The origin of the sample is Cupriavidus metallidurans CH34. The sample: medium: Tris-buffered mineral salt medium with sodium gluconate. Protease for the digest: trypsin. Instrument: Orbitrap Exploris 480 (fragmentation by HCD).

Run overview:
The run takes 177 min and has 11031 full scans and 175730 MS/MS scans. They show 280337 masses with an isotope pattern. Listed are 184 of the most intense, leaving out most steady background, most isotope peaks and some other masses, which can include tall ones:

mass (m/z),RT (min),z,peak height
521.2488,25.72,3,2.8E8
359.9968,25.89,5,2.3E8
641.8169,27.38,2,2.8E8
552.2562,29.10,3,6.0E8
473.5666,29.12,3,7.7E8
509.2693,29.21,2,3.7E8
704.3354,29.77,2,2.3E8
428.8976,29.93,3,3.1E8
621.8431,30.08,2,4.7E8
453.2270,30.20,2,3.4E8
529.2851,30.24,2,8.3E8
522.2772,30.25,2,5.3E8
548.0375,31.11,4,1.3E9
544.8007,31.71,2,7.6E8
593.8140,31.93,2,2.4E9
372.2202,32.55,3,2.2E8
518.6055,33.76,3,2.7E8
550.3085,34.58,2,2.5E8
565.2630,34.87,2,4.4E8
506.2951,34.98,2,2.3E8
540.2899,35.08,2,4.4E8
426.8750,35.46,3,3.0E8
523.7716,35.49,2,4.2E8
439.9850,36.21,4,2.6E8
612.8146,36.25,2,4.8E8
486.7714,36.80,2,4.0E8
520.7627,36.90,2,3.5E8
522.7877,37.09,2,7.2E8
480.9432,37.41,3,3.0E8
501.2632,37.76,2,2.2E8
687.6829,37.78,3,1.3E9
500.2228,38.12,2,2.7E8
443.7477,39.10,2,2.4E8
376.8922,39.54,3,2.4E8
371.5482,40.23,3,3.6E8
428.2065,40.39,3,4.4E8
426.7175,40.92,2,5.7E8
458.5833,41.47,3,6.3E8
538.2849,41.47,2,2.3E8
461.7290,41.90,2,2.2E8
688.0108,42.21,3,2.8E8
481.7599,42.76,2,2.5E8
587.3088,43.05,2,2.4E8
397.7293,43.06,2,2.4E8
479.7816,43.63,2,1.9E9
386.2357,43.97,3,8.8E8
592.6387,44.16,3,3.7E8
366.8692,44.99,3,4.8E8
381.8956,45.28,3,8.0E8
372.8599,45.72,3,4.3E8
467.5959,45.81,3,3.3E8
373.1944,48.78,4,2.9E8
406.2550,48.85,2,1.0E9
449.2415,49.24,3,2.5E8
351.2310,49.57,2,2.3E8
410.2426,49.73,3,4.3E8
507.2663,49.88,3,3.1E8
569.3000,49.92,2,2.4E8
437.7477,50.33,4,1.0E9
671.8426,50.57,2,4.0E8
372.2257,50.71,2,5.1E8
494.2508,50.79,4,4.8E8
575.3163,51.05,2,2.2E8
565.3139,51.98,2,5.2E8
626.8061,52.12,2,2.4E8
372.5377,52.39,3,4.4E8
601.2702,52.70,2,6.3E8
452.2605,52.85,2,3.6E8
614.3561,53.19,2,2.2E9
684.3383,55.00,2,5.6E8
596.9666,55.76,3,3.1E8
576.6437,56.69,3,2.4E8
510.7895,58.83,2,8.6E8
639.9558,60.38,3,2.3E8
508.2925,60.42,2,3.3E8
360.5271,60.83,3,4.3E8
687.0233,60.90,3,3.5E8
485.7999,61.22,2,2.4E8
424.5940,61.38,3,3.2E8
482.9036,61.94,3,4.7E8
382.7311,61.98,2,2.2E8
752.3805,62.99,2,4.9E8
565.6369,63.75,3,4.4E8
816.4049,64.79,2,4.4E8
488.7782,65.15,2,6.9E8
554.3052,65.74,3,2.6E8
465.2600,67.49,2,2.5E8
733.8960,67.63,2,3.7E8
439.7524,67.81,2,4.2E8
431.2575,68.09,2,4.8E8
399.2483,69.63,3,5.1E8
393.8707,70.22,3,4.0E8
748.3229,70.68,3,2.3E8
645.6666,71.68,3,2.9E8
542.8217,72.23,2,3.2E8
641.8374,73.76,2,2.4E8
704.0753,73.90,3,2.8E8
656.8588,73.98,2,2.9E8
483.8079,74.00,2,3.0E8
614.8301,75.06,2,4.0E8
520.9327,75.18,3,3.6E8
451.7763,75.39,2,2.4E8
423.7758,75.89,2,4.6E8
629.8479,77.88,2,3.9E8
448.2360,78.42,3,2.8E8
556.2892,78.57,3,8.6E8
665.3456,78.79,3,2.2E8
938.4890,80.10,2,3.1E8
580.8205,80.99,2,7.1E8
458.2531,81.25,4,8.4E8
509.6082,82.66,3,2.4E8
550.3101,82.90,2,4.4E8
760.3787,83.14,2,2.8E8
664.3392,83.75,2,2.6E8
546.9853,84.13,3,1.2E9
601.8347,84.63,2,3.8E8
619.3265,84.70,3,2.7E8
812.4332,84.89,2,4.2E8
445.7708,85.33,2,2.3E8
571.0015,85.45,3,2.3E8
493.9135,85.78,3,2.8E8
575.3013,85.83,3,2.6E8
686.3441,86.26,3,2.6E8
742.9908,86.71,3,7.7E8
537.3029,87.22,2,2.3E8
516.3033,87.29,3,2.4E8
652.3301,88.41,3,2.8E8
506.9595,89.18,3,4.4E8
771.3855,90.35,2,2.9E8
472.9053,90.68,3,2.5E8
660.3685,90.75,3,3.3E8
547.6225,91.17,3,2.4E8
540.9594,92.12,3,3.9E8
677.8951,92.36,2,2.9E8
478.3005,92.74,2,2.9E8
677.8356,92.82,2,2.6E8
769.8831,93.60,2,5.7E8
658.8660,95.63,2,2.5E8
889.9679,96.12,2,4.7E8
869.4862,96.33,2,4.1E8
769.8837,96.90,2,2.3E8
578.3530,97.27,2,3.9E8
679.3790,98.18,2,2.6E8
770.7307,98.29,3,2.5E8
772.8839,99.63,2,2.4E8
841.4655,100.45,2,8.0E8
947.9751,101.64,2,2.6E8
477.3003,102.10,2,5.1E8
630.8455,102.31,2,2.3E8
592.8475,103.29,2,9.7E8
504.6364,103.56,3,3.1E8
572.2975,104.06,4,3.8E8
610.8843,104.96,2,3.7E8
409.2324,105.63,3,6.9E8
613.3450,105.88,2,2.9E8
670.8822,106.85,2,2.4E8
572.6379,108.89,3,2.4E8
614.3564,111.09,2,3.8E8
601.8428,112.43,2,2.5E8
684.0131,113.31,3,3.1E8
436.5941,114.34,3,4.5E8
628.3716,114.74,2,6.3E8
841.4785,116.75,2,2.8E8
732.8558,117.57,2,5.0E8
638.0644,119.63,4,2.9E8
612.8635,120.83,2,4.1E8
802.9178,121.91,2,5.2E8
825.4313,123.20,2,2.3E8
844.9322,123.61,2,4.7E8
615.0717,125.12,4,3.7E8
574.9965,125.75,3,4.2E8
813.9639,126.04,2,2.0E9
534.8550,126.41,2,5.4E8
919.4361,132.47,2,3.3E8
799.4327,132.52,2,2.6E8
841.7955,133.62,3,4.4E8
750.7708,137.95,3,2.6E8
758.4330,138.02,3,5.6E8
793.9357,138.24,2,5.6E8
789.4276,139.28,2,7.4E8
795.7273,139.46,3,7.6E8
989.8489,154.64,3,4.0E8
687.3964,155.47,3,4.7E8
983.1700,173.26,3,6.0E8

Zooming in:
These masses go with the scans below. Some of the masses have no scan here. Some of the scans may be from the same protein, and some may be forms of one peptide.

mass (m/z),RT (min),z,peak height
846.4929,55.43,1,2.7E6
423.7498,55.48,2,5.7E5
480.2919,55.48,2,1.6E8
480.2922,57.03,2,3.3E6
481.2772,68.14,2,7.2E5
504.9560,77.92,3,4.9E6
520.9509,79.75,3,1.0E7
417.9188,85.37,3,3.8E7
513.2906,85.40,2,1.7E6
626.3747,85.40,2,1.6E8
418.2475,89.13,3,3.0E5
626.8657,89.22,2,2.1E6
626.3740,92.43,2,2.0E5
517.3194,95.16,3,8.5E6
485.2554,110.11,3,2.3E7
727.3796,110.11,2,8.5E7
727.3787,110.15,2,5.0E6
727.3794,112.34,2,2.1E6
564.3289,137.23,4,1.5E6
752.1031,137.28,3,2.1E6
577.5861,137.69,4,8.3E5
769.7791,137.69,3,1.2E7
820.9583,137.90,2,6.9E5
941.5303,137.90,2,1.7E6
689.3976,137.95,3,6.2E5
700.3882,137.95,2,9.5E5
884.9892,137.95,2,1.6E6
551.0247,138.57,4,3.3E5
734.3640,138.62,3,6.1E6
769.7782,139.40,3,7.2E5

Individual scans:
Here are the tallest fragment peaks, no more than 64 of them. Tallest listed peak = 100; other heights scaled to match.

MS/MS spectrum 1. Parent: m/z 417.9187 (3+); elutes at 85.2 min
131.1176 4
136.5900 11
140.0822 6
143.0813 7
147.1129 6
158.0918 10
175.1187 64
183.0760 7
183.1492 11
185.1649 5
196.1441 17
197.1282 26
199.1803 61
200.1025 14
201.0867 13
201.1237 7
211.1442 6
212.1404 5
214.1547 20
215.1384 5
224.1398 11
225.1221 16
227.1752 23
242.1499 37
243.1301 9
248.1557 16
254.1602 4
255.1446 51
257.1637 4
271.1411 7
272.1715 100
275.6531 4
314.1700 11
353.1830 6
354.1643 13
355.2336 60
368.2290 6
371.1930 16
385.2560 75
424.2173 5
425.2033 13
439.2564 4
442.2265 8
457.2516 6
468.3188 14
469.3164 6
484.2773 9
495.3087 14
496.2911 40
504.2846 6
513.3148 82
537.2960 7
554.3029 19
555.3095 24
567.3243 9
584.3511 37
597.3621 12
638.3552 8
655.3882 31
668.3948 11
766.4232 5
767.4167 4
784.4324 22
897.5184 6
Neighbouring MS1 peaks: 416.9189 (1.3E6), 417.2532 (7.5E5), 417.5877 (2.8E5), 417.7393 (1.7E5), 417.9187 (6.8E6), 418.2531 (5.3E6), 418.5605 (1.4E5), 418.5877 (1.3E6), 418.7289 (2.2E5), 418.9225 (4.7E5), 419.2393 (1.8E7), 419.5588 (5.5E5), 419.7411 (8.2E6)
Assigned peaks: y1 (175.12), y2 (272.17), y2^2 (136.59), y3 (385.26), y4 (513.31), y4^2 (257.16), y5 (584.35), y6 (655.39), y7 (784.43), y8 (897.52), b2 (227.18), b3 (355.23), b4 (468.32), b5 (597.36), b6 (668.39), y1-NH3 (158.09), y2-H2O (254.16), y2-NH3 (255.14), y3-NH3 (368.23), y4-NH3 (496.29), y5-NH3 (567.32), y7-H2O (766.42), y9-H2O^2 (504.28), a2 (199.18), internal-AA (143.08), internal-EA-H2O (183.08), internal-LP-CO (183.15), internal-AQ (200.10), internal-EA (201.09), internal-LP (211.14), internal-IQ-CO (214.15), internal-IQ (242.15), internal-AAQ (271.14), internal-LEA (314.17), internal-QLE-H2O (353.18), internal-QLE (371.19), internal-QLEA (442.23), internal-IQLE (484.28)
Assignment: LIQLEAAQLPR
Match confidence: very strong

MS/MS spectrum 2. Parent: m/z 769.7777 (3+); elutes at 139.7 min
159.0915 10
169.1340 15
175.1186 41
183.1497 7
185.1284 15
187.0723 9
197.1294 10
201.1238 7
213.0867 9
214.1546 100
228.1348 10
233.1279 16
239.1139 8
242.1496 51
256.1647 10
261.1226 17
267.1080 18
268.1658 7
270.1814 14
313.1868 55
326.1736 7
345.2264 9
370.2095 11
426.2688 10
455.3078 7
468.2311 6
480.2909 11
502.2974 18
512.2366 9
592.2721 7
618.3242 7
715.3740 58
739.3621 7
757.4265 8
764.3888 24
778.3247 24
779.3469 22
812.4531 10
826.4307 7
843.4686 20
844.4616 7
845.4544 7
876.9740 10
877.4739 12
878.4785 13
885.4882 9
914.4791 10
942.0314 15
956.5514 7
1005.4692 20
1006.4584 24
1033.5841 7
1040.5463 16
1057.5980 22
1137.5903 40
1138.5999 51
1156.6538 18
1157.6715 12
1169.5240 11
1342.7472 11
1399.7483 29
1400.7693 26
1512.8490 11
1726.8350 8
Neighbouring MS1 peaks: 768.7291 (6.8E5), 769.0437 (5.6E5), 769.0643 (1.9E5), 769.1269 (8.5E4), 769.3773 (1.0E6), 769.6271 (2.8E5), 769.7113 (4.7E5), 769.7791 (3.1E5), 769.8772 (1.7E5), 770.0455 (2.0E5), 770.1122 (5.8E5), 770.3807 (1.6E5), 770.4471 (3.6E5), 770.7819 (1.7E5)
Assigned peaks: y1 (175.12), y3 (345.23), y6 (618.32), y7 (715.37), y8 (843.47), y9 (956.55), y10 (1057.60), y11 (1156.65), y12 (1342.75), y14 (1512.85), y19^2 (1033.58), b2 (242.15), b3 (313.19), b4 (426.27), y8-NH3 (826.43), y15-NH3^2 (812.45), a2 (214.15), internal-IA (185.13), internal-DA (187.07), internal-VT (201.12), internal-LQQ (370.21), immonium W (159.09)
Assignment: (+57.02)-AIAILQQIGWVTLKPGTDAVR
Match confidence: moderate

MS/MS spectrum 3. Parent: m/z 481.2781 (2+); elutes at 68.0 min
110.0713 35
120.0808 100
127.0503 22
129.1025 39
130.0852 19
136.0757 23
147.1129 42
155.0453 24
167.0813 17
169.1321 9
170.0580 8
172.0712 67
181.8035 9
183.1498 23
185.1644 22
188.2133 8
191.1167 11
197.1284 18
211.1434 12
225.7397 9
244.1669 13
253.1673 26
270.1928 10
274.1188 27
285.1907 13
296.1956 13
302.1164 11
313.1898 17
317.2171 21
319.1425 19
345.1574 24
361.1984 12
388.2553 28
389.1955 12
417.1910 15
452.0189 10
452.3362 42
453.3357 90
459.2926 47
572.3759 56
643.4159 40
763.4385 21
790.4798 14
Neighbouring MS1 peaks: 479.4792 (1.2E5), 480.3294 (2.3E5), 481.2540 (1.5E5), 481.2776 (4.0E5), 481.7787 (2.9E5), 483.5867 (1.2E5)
Assigned peaks: y1 (147.11), y3 (317.22), y4 (388.26), y5 (459.29), y6 (572.38), y7 (643.42), y8 (790.48), b2 (172.07), b3 (319.14), y1-H2O (129.10), y1-NH3 (130.09), b2-NH3 (155.05), b3-NH3 (302.12), internal-LAAG (313.19), immonium F (120.08)
Assignment: GNFALAAGLK
Match confidence: very strong

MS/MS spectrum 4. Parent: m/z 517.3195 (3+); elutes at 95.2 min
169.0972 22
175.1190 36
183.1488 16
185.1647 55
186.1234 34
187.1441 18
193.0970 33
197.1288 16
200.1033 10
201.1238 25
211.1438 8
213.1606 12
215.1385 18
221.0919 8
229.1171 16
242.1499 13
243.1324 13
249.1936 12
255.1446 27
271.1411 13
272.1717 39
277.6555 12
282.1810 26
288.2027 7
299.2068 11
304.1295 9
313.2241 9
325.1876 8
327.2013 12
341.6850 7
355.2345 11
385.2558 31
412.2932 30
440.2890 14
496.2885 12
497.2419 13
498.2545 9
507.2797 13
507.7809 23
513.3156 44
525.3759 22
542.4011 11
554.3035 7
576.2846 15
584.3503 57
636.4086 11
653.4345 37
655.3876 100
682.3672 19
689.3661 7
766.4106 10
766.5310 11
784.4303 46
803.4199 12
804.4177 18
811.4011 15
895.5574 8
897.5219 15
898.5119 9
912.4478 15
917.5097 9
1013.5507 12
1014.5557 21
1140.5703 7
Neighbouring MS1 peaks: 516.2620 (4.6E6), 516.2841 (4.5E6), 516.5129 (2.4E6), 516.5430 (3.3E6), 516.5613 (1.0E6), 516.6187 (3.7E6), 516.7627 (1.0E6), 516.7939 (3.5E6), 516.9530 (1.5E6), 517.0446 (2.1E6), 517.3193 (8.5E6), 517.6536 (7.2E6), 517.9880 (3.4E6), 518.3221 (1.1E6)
Assigned peaks: y1 (175.12), y2 (272.17), y3 (385.26), y4 (513.32), y5 (584.35), y6 (655.39), y7 (784.43), y8 (897.52), b2 (299.21), b3 (412.29), b4 (525.38), b5 (653.43), b7 (895.56), y2-NH3 (255.14), y4-NH3 (496.29), b2-NH3 (282.18), b5-NH3 (636.41), internal-LP-CO (183.15), internal-AQ (200.10), internal-LP (211.14), internal-LE-CO (215.14), internal-IQ (242.15), internal-LE (243.13), internal-AAQ (271.14), internal-LIQ (355.23)
Assignment: (+57.02)-LKLIQLEAAQLPR
Match confidence: weak
Other possibilities: LK(+57.02)LIQLEAAQLPR [very weak]
These differ only in where the modification sits.

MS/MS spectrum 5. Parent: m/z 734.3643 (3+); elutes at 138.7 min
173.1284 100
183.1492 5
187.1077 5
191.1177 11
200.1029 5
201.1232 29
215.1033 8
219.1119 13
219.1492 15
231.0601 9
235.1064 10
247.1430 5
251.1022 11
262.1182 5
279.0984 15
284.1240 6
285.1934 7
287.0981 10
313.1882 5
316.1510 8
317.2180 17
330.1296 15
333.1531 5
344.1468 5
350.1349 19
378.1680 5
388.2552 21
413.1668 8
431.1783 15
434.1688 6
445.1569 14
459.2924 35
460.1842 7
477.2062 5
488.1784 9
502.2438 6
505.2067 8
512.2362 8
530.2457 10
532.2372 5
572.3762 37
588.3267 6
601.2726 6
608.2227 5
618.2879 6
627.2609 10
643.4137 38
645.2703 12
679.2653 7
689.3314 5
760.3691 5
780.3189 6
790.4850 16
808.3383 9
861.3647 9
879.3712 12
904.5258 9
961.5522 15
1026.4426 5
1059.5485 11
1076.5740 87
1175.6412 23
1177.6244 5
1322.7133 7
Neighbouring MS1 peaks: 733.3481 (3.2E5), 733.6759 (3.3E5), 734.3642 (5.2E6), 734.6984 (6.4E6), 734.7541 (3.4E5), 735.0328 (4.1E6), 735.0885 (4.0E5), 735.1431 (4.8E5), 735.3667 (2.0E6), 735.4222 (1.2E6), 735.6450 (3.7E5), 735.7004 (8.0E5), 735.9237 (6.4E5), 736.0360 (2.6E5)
Compared with scan 3, this peptide measures about 1239.53 Da heavier. Recurring here: that scan's y3, y4, y5, y6, y7 and y8.
Assigned peaks: y3 (317.22), y4 (388.26), y5 (459.29), y6 (572.38), y7 (643.41), y8 (790.49), y9 (904.53), y10 (961.55), y11 (1076.57), y12 (1175.64), y12^2 (588.33), y13 (1322.71), b2 (201.12), b3 (316.15), b4 (431.18), b5 (530.25), b6 (645.27), b7 (808.34), b8 (879.37), b9 (1026.44), y11-NH3 (1059.55), b4-H2O (413.17), b5-H2O (512.24), b6-H2O (627.26), b8-H2O (861.36), a2 (173.13), internal-DV-CO (187.11), internal-AF-CO (191.12), internal-AAG (200.10), internal-DV (215.10), internal-AF (219.11), internal-FV-CO (219.15), internal-DD (231.06), internal-YA (235.11), internal-FV (247.14), internal-DY-CO (251.10), internal-NF (262.12), internal-DY (279.10), internal-N(+0.98)GN (287.10), internal-LAAG (313.19), internal-DDV (330.13), internal-NFA (333.15), internal-LDD (344.15), internal-DYA (350.13), internal-VDY (378.17), internal-N(+0.98)GNF (434.17), internal-DDVD (445.16)
Assignment: SLDDVDYAFVN(+0.98)GNFALAAGLK
Match confidence: very strong

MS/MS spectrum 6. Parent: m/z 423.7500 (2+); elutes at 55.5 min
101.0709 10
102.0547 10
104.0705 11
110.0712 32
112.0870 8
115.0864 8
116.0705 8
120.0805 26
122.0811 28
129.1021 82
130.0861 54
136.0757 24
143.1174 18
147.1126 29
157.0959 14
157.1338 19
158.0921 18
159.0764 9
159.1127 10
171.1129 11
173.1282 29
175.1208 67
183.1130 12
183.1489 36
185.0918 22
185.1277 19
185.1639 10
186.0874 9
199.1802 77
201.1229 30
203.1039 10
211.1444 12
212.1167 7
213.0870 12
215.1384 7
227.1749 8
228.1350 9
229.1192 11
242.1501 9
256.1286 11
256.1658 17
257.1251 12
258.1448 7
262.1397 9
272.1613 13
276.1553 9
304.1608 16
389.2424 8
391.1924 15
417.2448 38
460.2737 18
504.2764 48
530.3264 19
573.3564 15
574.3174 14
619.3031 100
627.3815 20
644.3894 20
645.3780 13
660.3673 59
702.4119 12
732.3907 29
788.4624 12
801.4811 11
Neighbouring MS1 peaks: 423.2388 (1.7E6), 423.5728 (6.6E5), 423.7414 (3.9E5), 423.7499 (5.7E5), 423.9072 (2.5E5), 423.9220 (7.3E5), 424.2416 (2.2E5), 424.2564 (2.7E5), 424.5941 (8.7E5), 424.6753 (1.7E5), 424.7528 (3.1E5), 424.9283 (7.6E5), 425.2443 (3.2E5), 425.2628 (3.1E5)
Assigned peaks: y1 (147.11), y2 (276.16), y3 (389.24), y4 (460.27), y5 (573.36), y6 (644.39), b2 (203.10), y1-H2O (129.10), y1-NH3 (130.09), y2-H2O (258.14), y6-NH3 (627.38), b2-H2O (185.09), b3-H2O (256.13), immonium E (102.05)
Assignment: TTALALEK
Match confidence: very strong

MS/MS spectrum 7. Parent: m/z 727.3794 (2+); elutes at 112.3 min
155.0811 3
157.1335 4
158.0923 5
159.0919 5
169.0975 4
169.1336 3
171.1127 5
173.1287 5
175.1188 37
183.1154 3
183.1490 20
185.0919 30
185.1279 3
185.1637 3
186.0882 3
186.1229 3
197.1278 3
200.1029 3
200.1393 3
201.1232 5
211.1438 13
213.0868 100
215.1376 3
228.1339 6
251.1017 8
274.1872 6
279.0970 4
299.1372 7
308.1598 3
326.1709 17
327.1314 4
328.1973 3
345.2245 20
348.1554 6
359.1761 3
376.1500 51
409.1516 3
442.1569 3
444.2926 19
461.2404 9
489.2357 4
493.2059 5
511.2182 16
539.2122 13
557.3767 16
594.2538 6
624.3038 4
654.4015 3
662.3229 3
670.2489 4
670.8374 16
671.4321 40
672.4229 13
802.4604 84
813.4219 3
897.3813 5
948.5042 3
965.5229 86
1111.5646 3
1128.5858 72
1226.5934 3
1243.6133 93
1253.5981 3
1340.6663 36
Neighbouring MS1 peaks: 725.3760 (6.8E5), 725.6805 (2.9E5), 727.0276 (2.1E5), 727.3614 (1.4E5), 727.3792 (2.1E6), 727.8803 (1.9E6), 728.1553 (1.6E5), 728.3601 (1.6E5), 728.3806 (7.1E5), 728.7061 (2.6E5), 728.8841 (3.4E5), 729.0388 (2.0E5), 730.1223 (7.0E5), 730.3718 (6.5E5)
Assigned peaks: y1 (175.12), y2 (274.19), y3 (345.22), y4 (444.29), y5 (557.38), y7 (802.46), y8 (965.52), y9 (1128.59), y10 (1243.61), y11 (1340.67), y11^2 (670.84), b2 (211.14), b3 (326.17), b4 (489.24), b7 (897.38), y1-NH3 (158.09), y3-NH3 (328.20), y8-NH3 (948.50), y9-NH3 (1111.56), y10-NH3 (1226.59), y11-NH3^2 (662.32), b3-H2O (308.16), a2 (183.15), a4 (461.24), internal-VA (171.11), internal-PD-CO (185.09), internal-NL-CO (200.14), internal-PD (213.09), internal-NL (228.13), internal-DY-CO (251.10), internal-DY (279.10), internal-YY-CO (299.14), internal-YY (327.13), internal-MNL (359.18), internal-PDY (376.15), internal-YMN (409.15), internal-PDYY (539.21), internal-PDYYM (670.25)
Assignment: IPDYYMNLVAVR
Match confidence: very strong

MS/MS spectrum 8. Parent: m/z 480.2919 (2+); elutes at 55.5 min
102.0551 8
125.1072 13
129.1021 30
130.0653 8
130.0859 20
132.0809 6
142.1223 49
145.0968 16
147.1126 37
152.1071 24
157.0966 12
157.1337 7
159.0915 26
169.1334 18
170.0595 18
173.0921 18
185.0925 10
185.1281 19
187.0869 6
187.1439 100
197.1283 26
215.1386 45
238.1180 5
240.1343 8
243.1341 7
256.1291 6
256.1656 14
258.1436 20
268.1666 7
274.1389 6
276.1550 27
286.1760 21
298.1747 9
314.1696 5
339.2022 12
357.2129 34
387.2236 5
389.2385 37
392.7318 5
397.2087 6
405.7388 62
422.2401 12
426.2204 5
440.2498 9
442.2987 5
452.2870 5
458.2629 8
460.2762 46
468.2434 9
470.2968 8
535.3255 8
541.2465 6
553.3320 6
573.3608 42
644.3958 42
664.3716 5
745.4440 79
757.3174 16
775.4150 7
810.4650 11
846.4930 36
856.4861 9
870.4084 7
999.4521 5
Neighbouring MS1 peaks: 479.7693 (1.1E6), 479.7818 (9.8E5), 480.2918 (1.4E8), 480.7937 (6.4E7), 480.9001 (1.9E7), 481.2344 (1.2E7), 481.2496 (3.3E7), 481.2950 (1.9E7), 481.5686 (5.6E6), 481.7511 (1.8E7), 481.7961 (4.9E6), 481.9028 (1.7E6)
Against scan 6, this peptide measures about 113.08 Da heavier. The two peak together, so the shorter may have broken off the longer in the ion source. Recurring here: scan 6's y1, y2, y3, y4, y5 and y6.
Assigned peaks: y1 (147.11), y2 (276.16), y3 (389.24), y4 (460.28), y5 (573.36), y6 (644.40), y7 (745.44), y8 (846.49), b2 (215.14), b4 (387.22), y1-H2O (129.10), y1-NH3 (130.09), y2-H2O (258.14), b2-H2O (197.13), b3-H2O (298.17), b6-H2O (553.33), a2 (187.14), internal-TA-CO (145.10), internal-AL-CO (157.13), internal-TA (173.09), internal-AL (185.13), internal-LE (243.13), internal-TTA-H2O (256.13), internal-ALA (256.17), internal-TAL-H2O (268.17), internal-TTA (274.14), internal-TAL (286.18), internal-ALE (314.17), internal-TALA (357.21), immonium E (102.06)
Assignment: LTTALALEK
Match confidence: very strong
Further peaks fit a co-eluting peptide: WVGVELSEDNHR (3+), giving y3 (426.22), y4 (541.25), y6 (757.32), y7 (870.41), y8 (999.45)

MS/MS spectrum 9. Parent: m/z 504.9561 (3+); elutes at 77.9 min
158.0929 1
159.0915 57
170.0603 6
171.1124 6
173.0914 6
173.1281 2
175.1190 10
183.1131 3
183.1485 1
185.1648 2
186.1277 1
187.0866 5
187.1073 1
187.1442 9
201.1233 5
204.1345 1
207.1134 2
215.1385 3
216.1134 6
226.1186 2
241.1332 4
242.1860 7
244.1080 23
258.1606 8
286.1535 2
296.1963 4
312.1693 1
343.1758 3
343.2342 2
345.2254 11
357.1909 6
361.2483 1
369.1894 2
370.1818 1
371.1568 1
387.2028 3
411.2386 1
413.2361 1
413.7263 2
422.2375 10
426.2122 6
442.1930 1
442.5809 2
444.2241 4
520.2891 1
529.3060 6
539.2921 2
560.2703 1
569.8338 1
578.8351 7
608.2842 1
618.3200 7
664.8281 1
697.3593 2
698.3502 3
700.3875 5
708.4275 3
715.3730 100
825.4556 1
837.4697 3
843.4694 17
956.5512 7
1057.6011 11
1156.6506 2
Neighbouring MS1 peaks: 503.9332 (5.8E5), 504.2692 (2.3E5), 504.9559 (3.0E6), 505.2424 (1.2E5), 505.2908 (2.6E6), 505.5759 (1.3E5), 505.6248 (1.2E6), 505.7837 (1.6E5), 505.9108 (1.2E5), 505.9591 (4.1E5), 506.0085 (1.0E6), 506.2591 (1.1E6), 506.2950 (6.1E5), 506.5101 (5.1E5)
Assigned peaks: y1 (175.12), y3 (345.23), y6 (618.32), y7 (715.37), y8 (843.47), y8^2 (422.24), y9 (956.55), y10 (1057.60), y10^2 (529.31), y11^2 (578.84), y13^2 (700.39), b2 (171.11), b3 (357.19), y1-NH3 (158.09), y7-H2O (697.36), y7-NH3 (698.35), y8-H2O (825.46), y8-H2O^2 (413.24), y8-NH3^2 (413.73), y11-H2O^2 (569.83), b5-H2O (539.29), internal-VT-CO (173.13), internal-VT-H2O (183.11), internal-TL-CO (187.14), internal-VT (201.12), internal-TL (215.14), internal-GW-CO (216.11), internal-LK (242.19), internal-GW (244.11), internal-WV-CO (258.16), internal-WV (286.15), internal-GWV (343.18), internal-TLK (343.23), internal-WVT-H2O (369.19), internal-PGTD (371.16), internal-WVT (387.20), internal-PGTDA (442.19), internal-GWVT (444.22), immonium W (159.09)
Assignment: IGWVTLKPGTDAVR
Match confidence: very strong

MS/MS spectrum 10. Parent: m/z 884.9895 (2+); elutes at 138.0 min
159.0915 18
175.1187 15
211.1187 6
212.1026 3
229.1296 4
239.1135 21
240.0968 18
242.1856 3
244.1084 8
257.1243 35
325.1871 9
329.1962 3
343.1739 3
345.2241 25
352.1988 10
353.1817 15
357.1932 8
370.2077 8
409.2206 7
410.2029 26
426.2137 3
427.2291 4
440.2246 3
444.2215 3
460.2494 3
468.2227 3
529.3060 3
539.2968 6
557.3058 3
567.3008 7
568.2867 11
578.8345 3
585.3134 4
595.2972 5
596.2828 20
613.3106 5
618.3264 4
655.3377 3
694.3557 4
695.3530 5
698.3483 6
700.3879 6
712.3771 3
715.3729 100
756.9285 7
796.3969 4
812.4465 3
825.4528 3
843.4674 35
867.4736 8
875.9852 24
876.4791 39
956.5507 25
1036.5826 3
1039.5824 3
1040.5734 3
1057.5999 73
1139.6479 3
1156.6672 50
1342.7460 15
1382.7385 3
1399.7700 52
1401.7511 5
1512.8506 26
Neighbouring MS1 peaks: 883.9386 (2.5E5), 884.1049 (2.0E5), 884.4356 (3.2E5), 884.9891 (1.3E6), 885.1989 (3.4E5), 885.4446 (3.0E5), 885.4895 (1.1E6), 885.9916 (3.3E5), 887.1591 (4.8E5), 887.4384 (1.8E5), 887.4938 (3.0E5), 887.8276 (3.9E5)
Against scan 9, this peptide measures about 256.12 Da heavier. Shared peaks include scan 9's y6, y7, y8, y9, y10, y10^2, y11^2 and y13^2. Shifted by that mass: that scan's b2 to 427.23 (b4 here), b3 to 613.31 (b5 here).
Assigned peaks: y1 (175.12), y3 (345.22), y4 (460.25), y6 (618.33), y7 (715.37), y8 (843.47), y9 (956.55), y10 (1057.60), y10^2 (529.31), y11 (1156.67), y11^2 (578.83), y12 (1342.75), y13 (1399.77), y13^2 (700.39), y14 (1512.85), y14^2 (756.93), b2 (257.12), b3 (370.21), b4 (427.23), b5 (613.31), b6 (712.38), y7-NH3 (698.35), y8-H2O (825.45), y10-H2O (1039.58), y10-NH3 (1040.57), y11-NH3 (1139.65), y13-NH3 (1382.74), y15-NH3^2 (812.45), b2-H2O (239.11), b2-NH3 (240.10), b3-H2O (352.20), b3-NH3 (353.18), b4-H2O (409.22), b4-NH3 (410.20), b5-H2O (595.30), b5-NH3 (596.28), b6-NH3 (695.35), b7-NH3 (796.40), a2 (229.13), a5 (585.31), parent-H2O^2 (875.99), parent-NH3^2 (876.48), internal-LK (242.19), internal-GW (244.11), internal-GWV (343.17), internal-IGW (357.19), internal-GWVT (444.22), immonium W (159.09)
Assignment: QQIGWVTLKPGTDAVR
Match confidence: very strong

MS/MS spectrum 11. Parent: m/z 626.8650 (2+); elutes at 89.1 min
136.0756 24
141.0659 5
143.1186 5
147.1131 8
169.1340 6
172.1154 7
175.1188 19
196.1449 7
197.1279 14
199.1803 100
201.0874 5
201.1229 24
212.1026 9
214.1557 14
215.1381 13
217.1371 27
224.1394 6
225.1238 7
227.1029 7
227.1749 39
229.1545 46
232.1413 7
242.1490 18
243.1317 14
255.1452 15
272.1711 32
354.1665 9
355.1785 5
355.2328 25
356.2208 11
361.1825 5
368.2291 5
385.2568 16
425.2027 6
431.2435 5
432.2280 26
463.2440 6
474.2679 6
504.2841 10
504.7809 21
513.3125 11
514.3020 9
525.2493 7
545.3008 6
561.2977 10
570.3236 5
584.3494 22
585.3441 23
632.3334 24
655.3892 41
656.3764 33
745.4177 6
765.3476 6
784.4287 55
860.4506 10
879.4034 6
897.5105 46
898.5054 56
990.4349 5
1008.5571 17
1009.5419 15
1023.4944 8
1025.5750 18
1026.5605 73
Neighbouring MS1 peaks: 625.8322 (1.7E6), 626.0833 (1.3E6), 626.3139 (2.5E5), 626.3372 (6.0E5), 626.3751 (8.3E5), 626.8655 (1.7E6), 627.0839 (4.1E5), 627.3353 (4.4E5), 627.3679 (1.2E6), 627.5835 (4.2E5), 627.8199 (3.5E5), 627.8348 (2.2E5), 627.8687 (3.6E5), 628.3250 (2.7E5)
Compared with scan 1, the neutral mass is about 0.98 Da heavier. Recurring here: scan 1's y1, y2, y3, y4, y5, y6, y7 and y8. Moved by the same mass: scan 1's b3 to 356.22.
Assigned peaks: y1 (175.12), y2 (272.17), y3 (385.26), y4 (513.31), y5 (584.35), y6 (655.39), y7 (784.43), y8 (897.51), y9 (1026.56), y10^2 (570.32), b2 (227.17), b3 (356.22), y2-NH3 (255.15), y3-NH3 (368.23), y9-H2O^2 (504.78), a2 (199.18), internal-EA (201.09), internal-QL-CO (214.16), internal-IQ(+0.98)-CO (215.14), internal-QL (242.15), internal-IQ(+0.98) (243.13)
Assignment: LIQ(+0.98)LEAAQLPR
Match confidence: strong

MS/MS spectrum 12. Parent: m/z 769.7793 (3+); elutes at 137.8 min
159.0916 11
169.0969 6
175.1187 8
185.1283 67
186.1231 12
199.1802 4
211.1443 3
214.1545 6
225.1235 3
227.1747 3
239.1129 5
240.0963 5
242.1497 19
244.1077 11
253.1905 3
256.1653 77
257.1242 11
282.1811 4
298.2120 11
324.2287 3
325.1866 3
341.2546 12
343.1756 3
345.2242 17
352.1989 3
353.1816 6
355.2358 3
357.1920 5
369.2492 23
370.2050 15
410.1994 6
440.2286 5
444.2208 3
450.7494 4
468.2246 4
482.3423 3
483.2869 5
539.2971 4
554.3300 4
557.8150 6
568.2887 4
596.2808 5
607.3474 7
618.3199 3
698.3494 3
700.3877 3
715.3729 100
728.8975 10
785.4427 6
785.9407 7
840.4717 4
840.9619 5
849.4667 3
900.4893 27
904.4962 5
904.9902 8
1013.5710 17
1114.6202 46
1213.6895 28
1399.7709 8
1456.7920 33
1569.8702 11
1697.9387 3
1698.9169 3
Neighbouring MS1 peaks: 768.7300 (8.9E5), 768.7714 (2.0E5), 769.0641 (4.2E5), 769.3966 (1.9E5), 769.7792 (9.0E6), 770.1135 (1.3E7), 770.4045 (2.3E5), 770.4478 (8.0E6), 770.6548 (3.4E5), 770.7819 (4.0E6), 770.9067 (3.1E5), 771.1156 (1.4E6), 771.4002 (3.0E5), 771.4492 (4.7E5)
Relative to scan 10, the neutral mass is about 538.35 Da heavier. Shared peaks include that scan's y1, y3, y6 and y7.
Assigned peaks: y1 (175.12), y3 (345.22), y6 (618.32), y7 (715.37), y8 (900.49), y8^2 (450.75), y9 (1013.57), y10 (1114.62), y10^2 (557.82), y11 (1213.69), y11^2 (607.35), y12 (1399.77), y12^2 (700.39), y13 (1456.79), y13^2 (728.90), y14 (1569.87), y14^2 (785.44), y15 (1697.94), y15^2 (849.47), b2 (185.13), b3 (256.17), b4 (369.25), y7-NH3 (698.35), y15-H2O^2 (840.47), y15-NH3^2 (840.96), y16-H2O^2 (904.50), y16-NH3^2 (904.99), a4 (341.25), internal-IL-CO (199.18), internal-LQ-CO (214.15), internal-IL (227.17), internal-LQ (242.15), internal-GW (244.11), internal-QQ (257.12), internal-IAI (298.21), internal-GWV (343.18), internal-ILQ (355.24), internal-IGW (357.19), internal-LQQ (370.21), internal-GWVT (444.22), immonium W (159.09), y14^2 isotope (785.94)
Assignment: AIAILQQIGWVTLK(+57.02)PGTDAVR
Match confidence: strong

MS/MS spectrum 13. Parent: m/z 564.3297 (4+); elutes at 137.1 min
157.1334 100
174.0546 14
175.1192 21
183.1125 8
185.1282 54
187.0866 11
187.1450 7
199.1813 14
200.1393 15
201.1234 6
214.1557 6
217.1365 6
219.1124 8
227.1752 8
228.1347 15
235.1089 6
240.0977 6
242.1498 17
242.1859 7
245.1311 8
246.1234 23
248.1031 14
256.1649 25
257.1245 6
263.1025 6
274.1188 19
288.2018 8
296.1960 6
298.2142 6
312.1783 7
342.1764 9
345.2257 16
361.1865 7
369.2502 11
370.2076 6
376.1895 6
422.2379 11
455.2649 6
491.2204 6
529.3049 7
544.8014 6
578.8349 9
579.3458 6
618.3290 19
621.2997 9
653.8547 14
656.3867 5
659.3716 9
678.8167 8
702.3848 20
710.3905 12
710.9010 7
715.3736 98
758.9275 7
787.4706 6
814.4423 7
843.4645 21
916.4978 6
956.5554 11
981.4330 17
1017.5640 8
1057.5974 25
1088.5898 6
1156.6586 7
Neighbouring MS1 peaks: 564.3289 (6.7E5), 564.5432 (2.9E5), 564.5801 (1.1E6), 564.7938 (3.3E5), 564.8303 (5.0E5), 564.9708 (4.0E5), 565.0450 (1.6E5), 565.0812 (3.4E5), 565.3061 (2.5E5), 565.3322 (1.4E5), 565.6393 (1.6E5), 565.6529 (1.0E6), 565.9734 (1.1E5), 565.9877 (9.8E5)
Compared with scan 12, this peptide measures about 53.03 Da lighter. The peaks in common include scan 12's b2, b3, b4, y1, y3, y6 and y7. Moved by the same mass, divided by the ion's charge: that scan's y13^2 to 702.38, y14^2 to 758.93.
Assigned peaks: y1 (175.12), y3 (345.23), y6 (618.33), y7 (715.37), y8 (843.46), y8^2 (422.24), y9 (956.56), y10 (1057.60), y10^2 (529.30), y11 (1156.66), y11^2 (578.83), y13^2 (702.38), y14^2 (758.93), b2 (185.13), b3 (256.16), b4 (369.25), y15-NH3^2 (814.44), a2 (157.13), internal-VT-H2O (183.11), internal-IL-CO (199.18), internal-VT (201.12), internal-LQ-CO (214.16), internal-IL (227.18), internal-LQ (242.15), internal-LK (242.19), internal-GW(+3.99) (248.10), internal-QQ (257.12), internal-IAI (298.21), internal-IGW(+3.99) (361.19), internal-LQQ (370.21)
Assignment: AIAILQQIGW(+3.99)VTLKPGTDAVR
Match confidence: strong

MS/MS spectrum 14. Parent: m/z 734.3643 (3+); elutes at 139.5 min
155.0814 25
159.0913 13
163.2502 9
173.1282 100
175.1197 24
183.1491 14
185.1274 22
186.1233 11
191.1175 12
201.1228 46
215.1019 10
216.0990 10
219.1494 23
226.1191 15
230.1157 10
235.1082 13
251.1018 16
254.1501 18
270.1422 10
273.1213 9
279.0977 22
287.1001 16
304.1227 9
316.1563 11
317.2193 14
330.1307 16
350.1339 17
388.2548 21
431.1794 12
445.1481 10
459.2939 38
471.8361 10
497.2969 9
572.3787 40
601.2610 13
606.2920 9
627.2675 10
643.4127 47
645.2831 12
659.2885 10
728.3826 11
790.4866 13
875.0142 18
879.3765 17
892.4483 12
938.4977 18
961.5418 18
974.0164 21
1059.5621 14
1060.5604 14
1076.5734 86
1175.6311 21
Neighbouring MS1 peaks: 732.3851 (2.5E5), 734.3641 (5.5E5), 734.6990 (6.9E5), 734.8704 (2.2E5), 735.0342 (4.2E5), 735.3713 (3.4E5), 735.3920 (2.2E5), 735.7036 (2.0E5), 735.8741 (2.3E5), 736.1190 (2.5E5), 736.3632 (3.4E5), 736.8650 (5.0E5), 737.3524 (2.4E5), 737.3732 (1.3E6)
The same precursor as scan 5. Recurring here: scan 5's y4, y5, y6, y7, y8, y10, y11 and y12.
Assigned peaks: y3 (317.22), y4 (388.25), y5 (459.29), y6 (572.38), y7 (643.41), y8 (790.49), y10 (961.54), y11 (1076.57), y12 (1175.63), b2 (201.12), b3 (316.16), b4 (431.18), b6 (645.28), b8 (879.38), y11-NH3 (1059.56), b6-H2O (627.27), a2 (173.13), internal-AL (185.13), internal-DV (215.10), internal-YA (235.11), internal-DY-CO (251.10), internal-DY (279.10), internal-N(+0.98)GN (287.10), internal-DDV (330.13), internal-DYA (350.13), y11-NH3 isotope (1060.56)
Assignment: SLDDVDYAFVN(+0.98)GNFALAAGLK
Match confidence: strong

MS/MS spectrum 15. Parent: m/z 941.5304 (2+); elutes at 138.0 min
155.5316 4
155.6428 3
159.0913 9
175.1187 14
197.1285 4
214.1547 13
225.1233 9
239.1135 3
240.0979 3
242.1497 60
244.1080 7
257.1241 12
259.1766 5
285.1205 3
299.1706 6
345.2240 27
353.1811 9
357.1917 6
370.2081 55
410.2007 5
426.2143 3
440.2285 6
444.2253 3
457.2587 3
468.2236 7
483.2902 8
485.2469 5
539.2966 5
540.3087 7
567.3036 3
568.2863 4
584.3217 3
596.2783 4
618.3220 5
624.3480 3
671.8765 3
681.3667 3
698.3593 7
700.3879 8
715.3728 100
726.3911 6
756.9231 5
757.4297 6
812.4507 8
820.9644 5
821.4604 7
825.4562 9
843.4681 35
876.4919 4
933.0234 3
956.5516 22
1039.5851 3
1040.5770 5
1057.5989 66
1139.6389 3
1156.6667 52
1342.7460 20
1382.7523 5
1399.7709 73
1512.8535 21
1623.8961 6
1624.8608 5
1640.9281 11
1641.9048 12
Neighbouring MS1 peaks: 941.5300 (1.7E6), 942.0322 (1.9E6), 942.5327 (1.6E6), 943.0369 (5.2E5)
Against scan 10, this peptide measures about 113.08 Da heavier. Shared peaks include scan 10's y9, y10, y11, y12, y13, y13^2, y14 and y14^2. Moved by the same mass: that scan's b2 to 370.21 (b3 here), b3 to 483.29 (b4 here), b4 to 540.31 (b5 here), b5 to 726.39 (b6 here), b6 to 825.46 (b7 here).
Assigned peaks: y1 (175.12), y3 (345.22), y6 (618.32), y7 (715.37), y8 (843.47), y9 (956.55), y10 (1057.60), y11 (1156.67), y12 (1342.75), y12^2 (671.88), y13 (1399.77), y13^2 (700.39), y14 (1512.85), y14^2 (756.92), y15^2 (820.96), b2 (242.15), b3 (370.21), b4 (483.29), b5 (540.31), b6 (726.39), b7 (825.46), b9 (1039.59), y10-NH3 (1040.58), y11-NH3 (1139.64), y13-NH3 (1382.75), y15-NH3 (1623.90), y15-NH3^2 (812.45), b2-NH3 (225.12), b3-NH3 (353.18), a2 (214.15), parent-NH3^2 (933.02), internal-GW (244.11), internal-QQ (257.12), internal-QIG (299.17), internal-IGW (357.19), internal-GWVT (444.23), internal-QIGW (485.25), immonium W (159.09), y14^2 isotope (757.43), y15^2 isotope (821.46)
Assignment: LQQIGWVTLKPGTDAVR
Match confidence: very strong

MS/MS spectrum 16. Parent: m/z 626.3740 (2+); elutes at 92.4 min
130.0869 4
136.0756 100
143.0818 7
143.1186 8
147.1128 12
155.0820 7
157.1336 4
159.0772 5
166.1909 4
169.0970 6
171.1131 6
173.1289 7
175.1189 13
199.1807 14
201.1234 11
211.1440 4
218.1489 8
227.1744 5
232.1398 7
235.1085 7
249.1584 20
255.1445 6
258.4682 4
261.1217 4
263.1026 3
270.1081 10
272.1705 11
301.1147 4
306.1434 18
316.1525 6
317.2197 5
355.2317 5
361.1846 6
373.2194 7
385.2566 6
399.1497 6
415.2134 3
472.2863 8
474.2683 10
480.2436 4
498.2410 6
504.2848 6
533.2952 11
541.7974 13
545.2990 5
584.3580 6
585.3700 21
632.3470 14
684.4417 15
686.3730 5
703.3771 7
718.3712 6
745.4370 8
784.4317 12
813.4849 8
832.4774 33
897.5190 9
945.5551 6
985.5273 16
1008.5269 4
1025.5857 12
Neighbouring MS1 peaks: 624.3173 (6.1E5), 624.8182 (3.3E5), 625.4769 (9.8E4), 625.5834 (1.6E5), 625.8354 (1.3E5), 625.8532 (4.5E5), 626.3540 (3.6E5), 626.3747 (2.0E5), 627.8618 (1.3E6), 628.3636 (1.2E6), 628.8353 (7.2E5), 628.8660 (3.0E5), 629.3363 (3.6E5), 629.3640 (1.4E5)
Same neutral mass as scan 1, at another charge, but 7 min later. The peaks in common include that scan's b2, b3, y1, y2, y3, y5, y7 and y8.
Assigned peaks: y1 (175.12), y2 (272.17), y3 (385.26), y5 (584.36), y7 (784.43), y8 (897.52), y9 (1025.59), b2 (227.17), b3 (355.23), y2-NH3 (255.14), y9-H2O^2 (504.28), a2 (199.18)
Assignment: LIQLEAAQLPR
Match confidence: very strong

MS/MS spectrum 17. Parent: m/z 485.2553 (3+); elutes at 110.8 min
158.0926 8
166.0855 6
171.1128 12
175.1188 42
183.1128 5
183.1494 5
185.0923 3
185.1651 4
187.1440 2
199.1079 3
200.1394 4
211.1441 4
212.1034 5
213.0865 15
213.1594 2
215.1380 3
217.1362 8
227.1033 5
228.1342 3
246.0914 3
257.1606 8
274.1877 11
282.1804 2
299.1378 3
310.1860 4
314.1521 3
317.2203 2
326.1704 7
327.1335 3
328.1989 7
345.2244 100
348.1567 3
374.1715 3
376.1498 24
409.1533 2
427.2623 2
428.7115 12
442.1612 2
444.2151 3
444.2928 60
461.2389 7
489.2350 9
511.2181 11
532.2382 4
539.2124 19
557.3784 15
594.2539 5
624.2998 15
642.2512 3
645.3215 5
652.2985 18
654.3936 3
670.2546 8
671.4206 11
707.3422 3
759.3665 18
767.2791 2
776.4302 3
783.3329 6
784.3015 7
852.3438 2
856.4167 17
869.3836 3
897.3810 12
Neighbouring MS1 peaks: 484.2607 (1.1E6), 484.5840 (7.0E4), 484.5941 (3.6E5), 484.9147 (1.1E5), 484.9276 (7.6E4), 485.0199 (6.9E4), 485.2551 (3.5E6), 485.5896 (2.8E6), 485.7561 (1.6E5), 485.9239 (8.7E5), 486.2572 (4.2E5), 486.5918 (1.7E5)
The same neutral mass as scan 7, at another charge, but 2 min earlier. Recurring here: that scan's b3, b4, b7, y1, y2, y3, y4 and y5.
Assigned peaks: y1 (175.12), y2 (274.19), y3 (345.22), y4 (444.29), y5 (557.38), y6 (671.42), b2 (211.14), b3 (326.17), b4 (489.24), b5 (652.30), b6 (783.33), b7 (897.38), y1-NH3 (158.09), y2-NH3 (257.16), y3-NH3 (328.20), y4-NH3 (427.26), y6-NH3 (654.39), a2 (183.15), a4 (461.24), a5 (624.30), a7 (869.38), internal-VA (171.11), internal-PD-CO (185.09), internal-LV-CO (185.17), internal-NL-CO (200.14), internal-PD (213.09), internal-LV (213.16), internal-NL (228.13), internal-MN (246.09), internal-YY-CO (299.14), internal-YY (327.13), internal-PDY (376.15), internal-YMN (409.15), internal-DYY (442.16), internal-PDYY (539.21), internal-PDYYM (670.25), internal-PDYYMN (784.30)
Assignment: IPDYYMNLVAVR
Match confidence: very strong

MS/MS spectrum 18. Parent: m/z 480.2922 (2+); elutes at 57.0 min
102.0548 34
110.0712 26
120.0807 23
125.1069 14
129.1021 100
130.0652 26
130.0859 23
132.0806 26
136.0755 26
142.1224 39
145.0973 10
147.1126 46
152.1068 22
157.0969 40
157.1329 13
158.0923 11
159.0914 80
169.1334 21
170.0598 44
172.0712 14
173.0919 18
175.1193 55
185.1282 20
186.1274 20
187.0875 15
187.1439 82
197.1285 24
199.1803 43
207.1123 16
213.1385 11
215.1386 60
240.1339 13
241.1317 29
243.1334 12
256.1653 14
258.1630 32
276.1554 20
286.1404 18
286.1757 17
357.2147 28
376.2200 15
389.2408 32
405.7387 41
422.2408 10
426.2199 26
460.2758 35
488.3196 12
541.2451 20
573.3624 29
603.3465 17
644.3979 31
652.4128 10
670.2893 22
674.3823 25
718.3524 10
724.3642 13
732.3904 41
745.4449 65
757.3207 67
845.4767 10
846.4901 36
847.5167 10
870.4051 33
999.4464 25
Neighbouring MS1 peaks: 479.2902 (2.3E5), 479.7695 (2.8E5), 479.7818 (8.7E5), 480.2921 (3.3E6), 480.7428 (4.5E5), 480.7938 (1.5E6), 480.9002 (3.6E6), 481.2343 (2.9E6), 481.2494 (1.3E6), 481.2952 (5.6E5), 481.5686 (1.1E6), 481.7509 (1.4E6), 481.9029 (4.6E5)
Same precursor as scan 8, but 2 min later. Shared peaks include that scan's y1, y2, y3, y4, y5, y6, y7 and y8.
Assigned peaks: y1 (147.11), y2 (276.16), y3 (389.24), y4 (460.28), y5 (573.36), y6 (644.40), y7 (745.44), y8 (846.49), b2 (215.14), y1-H2O (129.10), y1-NH3 (130.09), b2-H2O (197.13), a2 (187.14), internal-ALA (256.17), internal-TAL (286.18), internal-TALA (357.21), immonium E (102.05)
Assignment: LTTALALEK
Match confidence: very strong
Further peaks fit a co-eluting peptide: WVGVELSEDNHR (3+), giving y1 (175.12), y3 (426.22), y4 (541.25), y5 (670.29), y6 (757.32), y7 (870.41), y8 (999.45)

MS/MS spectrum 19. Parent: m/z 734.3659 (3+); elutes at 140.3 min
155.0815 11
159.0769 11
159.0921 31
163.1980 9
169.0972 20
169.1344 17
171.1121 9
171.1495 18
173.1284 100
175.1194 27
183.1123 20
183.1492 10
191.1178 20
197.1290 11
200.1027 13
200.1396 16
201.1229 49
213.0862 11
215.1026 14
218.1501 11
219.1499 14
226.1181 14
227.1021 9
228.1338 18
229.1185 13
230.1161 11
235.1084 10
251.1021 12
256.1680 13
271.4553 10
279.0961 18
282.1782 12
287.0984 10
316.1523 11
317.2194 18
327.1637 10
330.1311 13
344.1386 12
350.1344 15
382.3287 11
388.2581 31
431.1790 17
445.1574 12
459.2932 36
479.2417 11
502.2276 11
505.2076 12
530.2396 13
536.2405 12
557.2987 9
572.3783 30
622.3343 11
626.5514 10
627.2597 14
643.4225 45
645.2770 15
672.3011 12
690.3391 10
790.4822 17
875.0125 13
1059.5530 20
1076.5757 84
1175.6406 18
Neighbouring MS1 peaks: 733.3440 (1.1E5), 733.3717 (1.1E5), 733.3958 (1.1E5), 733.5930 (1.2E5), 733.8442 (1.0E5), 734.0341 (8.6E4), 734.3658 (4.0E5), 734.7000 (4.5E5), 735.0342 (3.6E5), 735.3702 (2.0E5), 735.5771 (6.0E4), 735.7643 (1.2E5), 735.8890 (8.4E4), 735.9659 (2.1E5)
The same precursor as scan 5, but 2 min later. The peaks in common include that scan's y3, y4, y5, y6, y7, y8, y11 and y12.
Assigned peaks: y3 (317.22), y4 (388.26), y5 (459.29), y6 (572.38), y7 (643.42), y8 (790.48), y11 (1076.58), y12 (1175.64), b2 (201.12), b3 (316.15), b4 (431.18), b5 (530.24), b6 (645.28), y11-NH3 (1059.55), b2-H2O (183.11), b6-H2O (627.26), a2 (173.13), internal-GL (171.11), internal-AAG (200.10), internal-DV (215.10), internal-LD (229.12), internal-YA (235.11), internal-DY-CO (251.10), internal-ALA (256.17), internal-DY (279.10), internal-N(+0.98)GN (287.10), internal-DDV (330.13), internal-DYA (350.13), internal-DDVD (445.16)
Assignment: SLDDVDYAFVN(+0.98)GNFALAAGLK
Match confidence: moderate
Other possibilities: SLDDVDYAFVNGN(+0.98)FALAAGLK [very weak]

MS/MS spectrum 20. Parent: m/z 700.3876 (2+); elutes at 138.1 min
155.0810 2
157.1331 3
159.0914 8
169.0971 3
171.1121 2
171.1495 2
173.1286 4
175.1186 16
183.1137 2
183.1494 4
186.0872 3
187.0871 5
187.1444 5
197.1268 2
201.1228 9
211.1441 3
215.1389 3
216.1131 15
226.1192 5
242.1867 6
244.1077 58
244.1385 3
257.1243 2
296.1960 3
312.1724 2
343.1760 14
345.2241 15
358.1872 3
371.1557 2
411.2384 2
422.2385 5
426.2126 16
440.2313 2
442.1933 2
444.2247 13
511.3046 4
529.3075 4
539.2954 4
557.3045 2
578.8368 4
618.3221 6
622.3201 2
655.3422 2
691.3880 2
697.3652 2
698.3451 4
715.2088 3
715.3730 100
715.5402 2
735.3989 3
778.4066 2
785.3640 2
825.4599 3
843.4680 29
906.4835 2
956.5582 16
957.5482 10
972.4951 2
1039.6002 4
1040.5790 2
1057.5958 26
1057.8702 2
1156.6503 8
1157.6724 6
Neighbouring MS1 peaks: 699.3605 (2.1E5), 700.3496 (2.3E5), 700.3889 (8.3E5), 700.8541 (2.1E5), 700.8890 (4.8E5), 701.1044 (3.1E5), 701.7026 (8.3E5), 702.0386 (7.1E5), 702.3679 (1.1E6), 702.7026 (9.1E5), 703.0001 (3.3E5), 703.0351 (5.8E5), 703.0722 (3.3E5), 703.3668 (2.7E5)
Relative to scan 9, this peptide measures about 113.09 Da lighter. The peaks in common include scan 9's y6, y7, y8, y8^2, y9, y10, y10^2 and y11^2. Shifted by that mass: that scan's b3 to 244.11 (b2 here).
Assigned peaks: y1 (175.12), y3 (345.22), y6 (618.32), y7 (715.37), y7^2 (358.19), y8 (843.47), y8^2 (422.24), y9 (956.56), y10 (1057.60), y10^2 (529.31), y11 (1156.65), y11^2 (578.84), b2 (244.11), b3 (343.18), b4 (444.22), b5 (557.30), y7-H2O (697.37), y7-NH3 (698.35), y8-H2O (825.46), y10-H2O (1039.60), y10-NH3 (1040.58), b4-H2O (426.21), b5-H2O (539.30), b8-H2O^2 (411.24), a2 (216.11), parent-H2O^2 (691.39), internal-PG (155.08), internal-AV (171.11), internal-VT-CO (173.13), internal-VT-H2O (183.11), internal-TL-CO (187.14), internal-TL-H2O (197.13), internal-VT (201.12), internal-TL (215.14), internal-LK (242.19), internal-PGTD (371.16), internal-PGTDA (442.19), immonium W (159.09)
Assignment: GWVTLKPGTDAVR
Match confidence: very strong

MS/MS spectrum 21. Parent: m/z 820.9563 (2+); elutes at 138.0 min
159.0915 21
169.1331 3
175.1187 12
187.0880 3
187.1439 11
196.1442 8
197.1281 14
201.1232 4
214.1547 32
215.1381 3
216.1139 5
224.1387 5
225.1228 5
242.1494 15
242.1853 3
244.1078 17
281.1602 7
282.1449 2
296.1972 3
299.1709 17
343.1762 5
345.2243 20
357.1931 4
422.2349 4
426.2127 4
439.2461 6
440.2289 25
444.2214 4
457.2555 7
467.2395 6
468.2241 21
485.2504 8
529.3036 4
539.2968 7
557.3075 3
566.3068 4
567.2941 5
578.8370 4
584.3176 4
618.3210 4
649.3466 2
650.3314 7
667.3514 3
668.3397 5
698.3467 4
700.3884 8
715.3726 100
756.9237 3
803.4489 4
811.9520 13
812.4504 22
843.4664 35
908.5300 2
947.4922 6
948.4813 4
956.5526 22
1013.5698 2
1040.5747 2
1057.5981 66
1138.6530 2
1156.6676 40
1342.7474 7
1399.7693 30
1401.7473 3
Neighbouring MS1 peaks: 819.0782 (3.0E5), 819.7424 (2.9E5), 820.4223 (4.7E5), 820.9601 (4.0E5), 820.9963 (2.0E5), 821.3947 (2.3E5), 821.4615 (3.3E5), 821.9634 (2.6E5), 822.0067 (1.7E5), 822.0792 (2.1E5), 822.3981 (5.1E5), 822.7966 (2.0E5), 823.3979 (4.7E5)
Against scan 9, this peptide measures about 128.05 Da heavier. Shared peaks include scan 9's y7, y8, y8^2, y9, y10, y10^2, y11^2 and y13^2. Shifted by that mass: scan 9's b2 to 299.17 (b3 here), b3 to 485.25 (b4 here).
Assigned peaks: y1 (175.12), y3 (345.22), y6 (618.32), y7 (715.37), y8 (843.47), y8^2 (422.23), y9 (956.55), y10 (1057.60), y10^2 (529.30), y11 (1156.67), y11^2 (578.84), y12 (1342.75), y13 (1399.77), y13^2 (700.39), y14^2 (756.92), b2 (242.15), b3 (299.17), b4 (485.25), b5 (584.32), y7-NH3 (698.35), y10-NH3 (1040.57), y11-H2O (1138.65), b2-H2O (224.14), b2-NH3 (225.12), b3-H2O (281.16), b3-NH3 (282.14), b4-H2O (467.24), b4-NH3 (468.22), b5-H2O (566.31), b5-NH3 (567.29), b6-H2O (667.35), b6-NH3 (668.34), b8-H2O (908.53), a2 (214.15), a4 (457.26), parent-H2O^2 (811.95), parent-NH3^2 (812.45), internal-TL-CO (187.14), internal-TL-H2O (197.13), internal-VT (201.12), internal-TL (215.14), internal-GW-CO (216.11), internal-LK (242.19), internal-GW (244.11), internal-GWV (343.18), internal-IGW (357.19), internal-GWVT (444.22), immonium W (159.09)
Assignment: QIGWVTLKPGTDAVR
Match confidence: very strong

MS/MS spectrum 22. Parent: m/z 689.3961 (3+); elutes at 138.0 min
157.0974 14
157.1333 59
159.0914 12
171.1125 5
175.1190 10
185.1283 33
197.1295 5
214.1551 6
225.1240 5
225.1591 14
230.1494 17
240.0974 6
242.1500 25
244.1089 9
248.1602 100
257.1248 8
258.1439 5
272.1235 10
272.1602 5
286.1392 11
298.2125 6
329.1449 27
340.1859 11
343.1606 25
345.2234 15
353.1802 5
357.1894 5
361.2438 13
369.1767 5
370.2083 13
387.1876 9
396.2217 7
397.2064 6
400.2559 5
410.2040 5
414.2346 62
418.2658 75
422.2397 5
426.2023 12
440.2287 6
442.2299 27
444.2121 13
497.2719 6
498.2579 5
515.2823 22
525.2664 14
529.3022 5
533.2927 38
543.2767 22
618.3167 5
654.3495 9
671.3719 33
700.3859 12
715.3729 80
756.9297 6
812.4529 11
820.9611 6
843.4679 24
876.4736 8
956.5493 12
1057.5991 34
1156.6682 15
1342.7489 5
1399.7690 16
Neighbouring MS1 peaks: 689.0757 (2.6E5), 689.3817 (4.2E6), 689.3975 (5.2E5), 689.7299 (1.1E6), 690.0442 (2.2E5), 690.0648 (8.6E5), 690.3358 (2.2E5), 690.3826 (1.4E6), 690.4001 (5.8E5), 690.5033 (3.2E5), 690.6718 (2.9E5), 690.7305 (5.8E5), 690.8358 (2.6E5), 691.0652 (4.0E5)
Against scan 15, the neutral mass is about 184.12 Da heavier. Shared peaks include scan 15's y9, y10, y11, y12, y13, y13^2, y14^2 and y15^2.
Assigned peaks: y1 (175.12), y3 (345.22), y6 (618.32), y7 (715.37), y8 (843.47), y8^2 (422.24), y9 (956.55), y10 (1057.60), y10^2 (529.30), y11 (1156.67), y12 (1342.75), y13 (1399.77), y13^2 (700.39), y14^2 (756.93), y15^2 (820.96), b2 (185.13), b3 (298.21), y15-NH3^2 (812.45), y16-NH3^2 (876.47), a2 (157.13), internal-DAV (286.14), internal-IGW (357.19), internal-LQQ (370.21), internal-TDAV (387.19), immonium W (159.09)
Assignment: AILQQIGWVTLKPGTDAVR
Match confidence: very strong

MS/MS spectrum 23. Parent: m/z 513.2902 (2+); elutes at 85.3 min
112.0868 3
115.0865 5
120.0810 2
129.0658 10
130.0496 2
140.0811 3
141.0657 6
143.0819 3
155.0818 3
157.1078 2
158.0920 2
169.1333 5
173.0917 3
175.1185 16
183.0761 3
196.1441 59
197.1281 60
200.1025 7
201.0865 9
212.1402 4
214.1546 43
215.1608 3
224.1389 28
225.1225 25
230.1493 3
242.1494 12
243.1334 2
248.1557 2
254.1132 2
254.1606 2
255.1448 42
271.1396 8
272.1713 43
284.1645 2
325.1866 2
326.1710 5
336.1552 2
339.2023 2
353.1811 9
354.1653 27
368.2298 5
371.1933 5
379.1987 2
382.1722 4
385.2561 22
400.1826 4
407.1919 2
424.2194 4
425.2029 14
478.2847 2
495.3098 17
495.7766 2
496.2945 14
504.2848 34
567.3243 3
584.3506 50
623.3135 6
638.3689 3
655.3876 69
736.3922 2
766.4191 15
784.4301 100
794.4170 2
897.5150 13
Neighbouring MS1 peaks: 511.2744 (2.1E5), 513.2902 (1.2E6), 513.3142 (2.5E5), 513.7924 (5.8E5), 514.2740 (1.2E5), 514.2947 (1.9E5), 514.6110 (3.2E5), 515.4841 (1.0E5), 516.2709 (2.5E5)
Compared with scan 16, the neutral mass is about 226.17 Da lighter. Recurring here: that scan's y1, y2, y3, y5, y7 and y8.
Assigned peaks: y1 (175.12), y2 (272.17), y3 (385.26), y5 (584.35), y6 (655.39), y7 (784.43), y8 (897.52), b2 (242.15), b3 (371.19), y1-H2O (157.11), y1-NH3 (158.09), y2-H2O (254.16), y2-NH3 (255.14), y3-NH3 (368.23), y5-NH3 (567.32), y5-NH3^2 (284.16), y7-H2O (766.42), b2-H2O (224.14), b2-NH3 (225.12), b3-H2O (353.18), b3-NH3 (354.17), b4-H2O (424.22), b4-NH3 (425.20), b6-H2O (623.31), b7-H2O (736.39), a2 (214.15), parent-H2O^2 (504.28), internal-AA-CO (115.09), internal-AA (143.08), internal-EA-CO (173.09), internal-EA-H2O (183.08), internal-AQ (200.10), internal-EA (201.09), internal-LE (243.13), internal-AAQ (271.14), internal-QLP (339.20), internal-EAAQ (400.18), immonium R-NH3 (112.09)
Assignment: QLEAAQLPR
Match confidence: very strong

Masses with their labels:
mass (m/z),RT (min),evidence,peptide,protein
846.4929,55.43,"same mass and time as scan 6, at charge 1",TTALALEK,Lipoprotein (Q1LDC6)
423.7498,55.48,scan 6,TTALALEK,Lipoprotein (Q1LDC6)
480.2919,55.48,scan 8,LTTALALEK,Lipoprotein (Q1LDC6)
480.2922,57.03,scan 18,LTTALALEK,Lipoprotein (Q1LDC6)
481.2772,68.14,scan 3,GNFALAAGLK,Lipoprotein (Q1LDC6)
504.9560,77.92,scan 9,IGWVTLKPGTDAVR,Lipoprotein (Q1LDC6)
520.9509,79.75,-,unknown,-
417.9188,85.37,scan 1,LIQLEAAQLPR,Lipoprotein (Q1LDC6)
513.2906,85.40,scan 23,QLEAAQLPR,Lipoprotein (Q1LDC6)
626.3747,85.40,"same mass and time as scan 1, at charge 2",LIQLEAAQLPR,Lipoprotein (Q1LDC6)
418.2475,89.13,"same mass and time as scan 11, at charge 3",LIQ(+0.98)LEAAQLPR,Lipoprotein (Q1LDC6)
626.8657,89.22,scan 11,LIQ(+0.98)LEAAQLPR,Lipoprotein (Q1LDC6)
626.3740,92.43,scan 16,LIQLEAAQLPR,Lipoprotein (Q1LDC6)
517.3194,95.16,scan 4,(+57.02)-LKLIQLEAAQLPR (only a guess),"Lipoprotein (Q1LDC6), if the peptide is right"
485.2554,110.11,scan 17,IPDYYMNLVAVR,Lipoprotein (Q1LDC6)
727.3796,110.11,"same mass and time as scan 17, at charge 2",IPDYYMNLVAVR,Lipoprotein (Q1LDC6)
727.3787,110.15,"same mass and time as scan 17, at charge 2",IPDYYMNLVAVR,Lipoprotein (Q1LDC6)
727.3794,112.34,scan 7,IPDYYMNLVAVR,Lipoprotein (Q1LDC6)
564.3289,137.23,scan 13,AIAILQQIGW(+3.99)VTLKPGTDAVR,Lipoprotein (Q1LDC6)
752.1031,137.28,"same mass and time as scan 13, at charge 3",AIAILQQIGW(+3.99)VTLKPGTDAVR,Lipoprotein (Q1LDC6)
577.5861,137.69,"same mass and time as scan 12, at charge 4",AIAILQQIGWVTLK(+57.02)PGTDAVR,Lipoprotein (Q1LDC6)
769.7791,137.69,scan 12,AIAILQQIGWVTLK(+57.02)PGTDAVR,Lipoprotein (Q1LDC6)
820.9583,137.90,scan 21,QIGWVTLKPGTDAVR,Lipoprotein (Q1LDC6)
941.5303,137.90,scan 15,LQQIGWVTLKPGTDAVR,Lipoprotein (Q1LDC6)
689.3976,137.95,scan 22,AILQQIGWVTLKPGTDAVR,Lipoprotein (Q1LDC6)
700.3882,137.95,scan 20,GWVTLKPGTDAVR,Lipoprotein (Q1LDC6)
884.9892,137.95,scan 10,QQIGWVTLKPGTDAVR,Lipoprotein (Q1LDC6)
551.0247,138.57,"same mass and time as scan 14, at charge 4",SLDDVDYAFVN(+0.98)GNFALAAGLK,Lipoprotein (Q1LDC6)
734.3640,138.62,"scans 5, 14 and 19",SLDDVDYAFVN(+0.98)GNFALAAGLK,Lipoprotein (Q1LDC6)
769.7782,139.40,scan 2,(+57.02)-AIAILQQIGWVTLKPGTDAVR (uncertain),"Lipoprotein (Q1LDC6), if the peptide is right"

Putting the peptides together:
- Scans 1, 3, 5, 6, 7, 8, 9, 10, 11, 12, 13, 14, 15, 16, 17, 18, 19, 20, 21, 22 and 23: 14 peptides of Lipoprotein (Rmet_4988, Q1LDC6). These scans cover residues 144-164 and 179-231 of its 270 residues. Scans 2 and 4 may belong here too.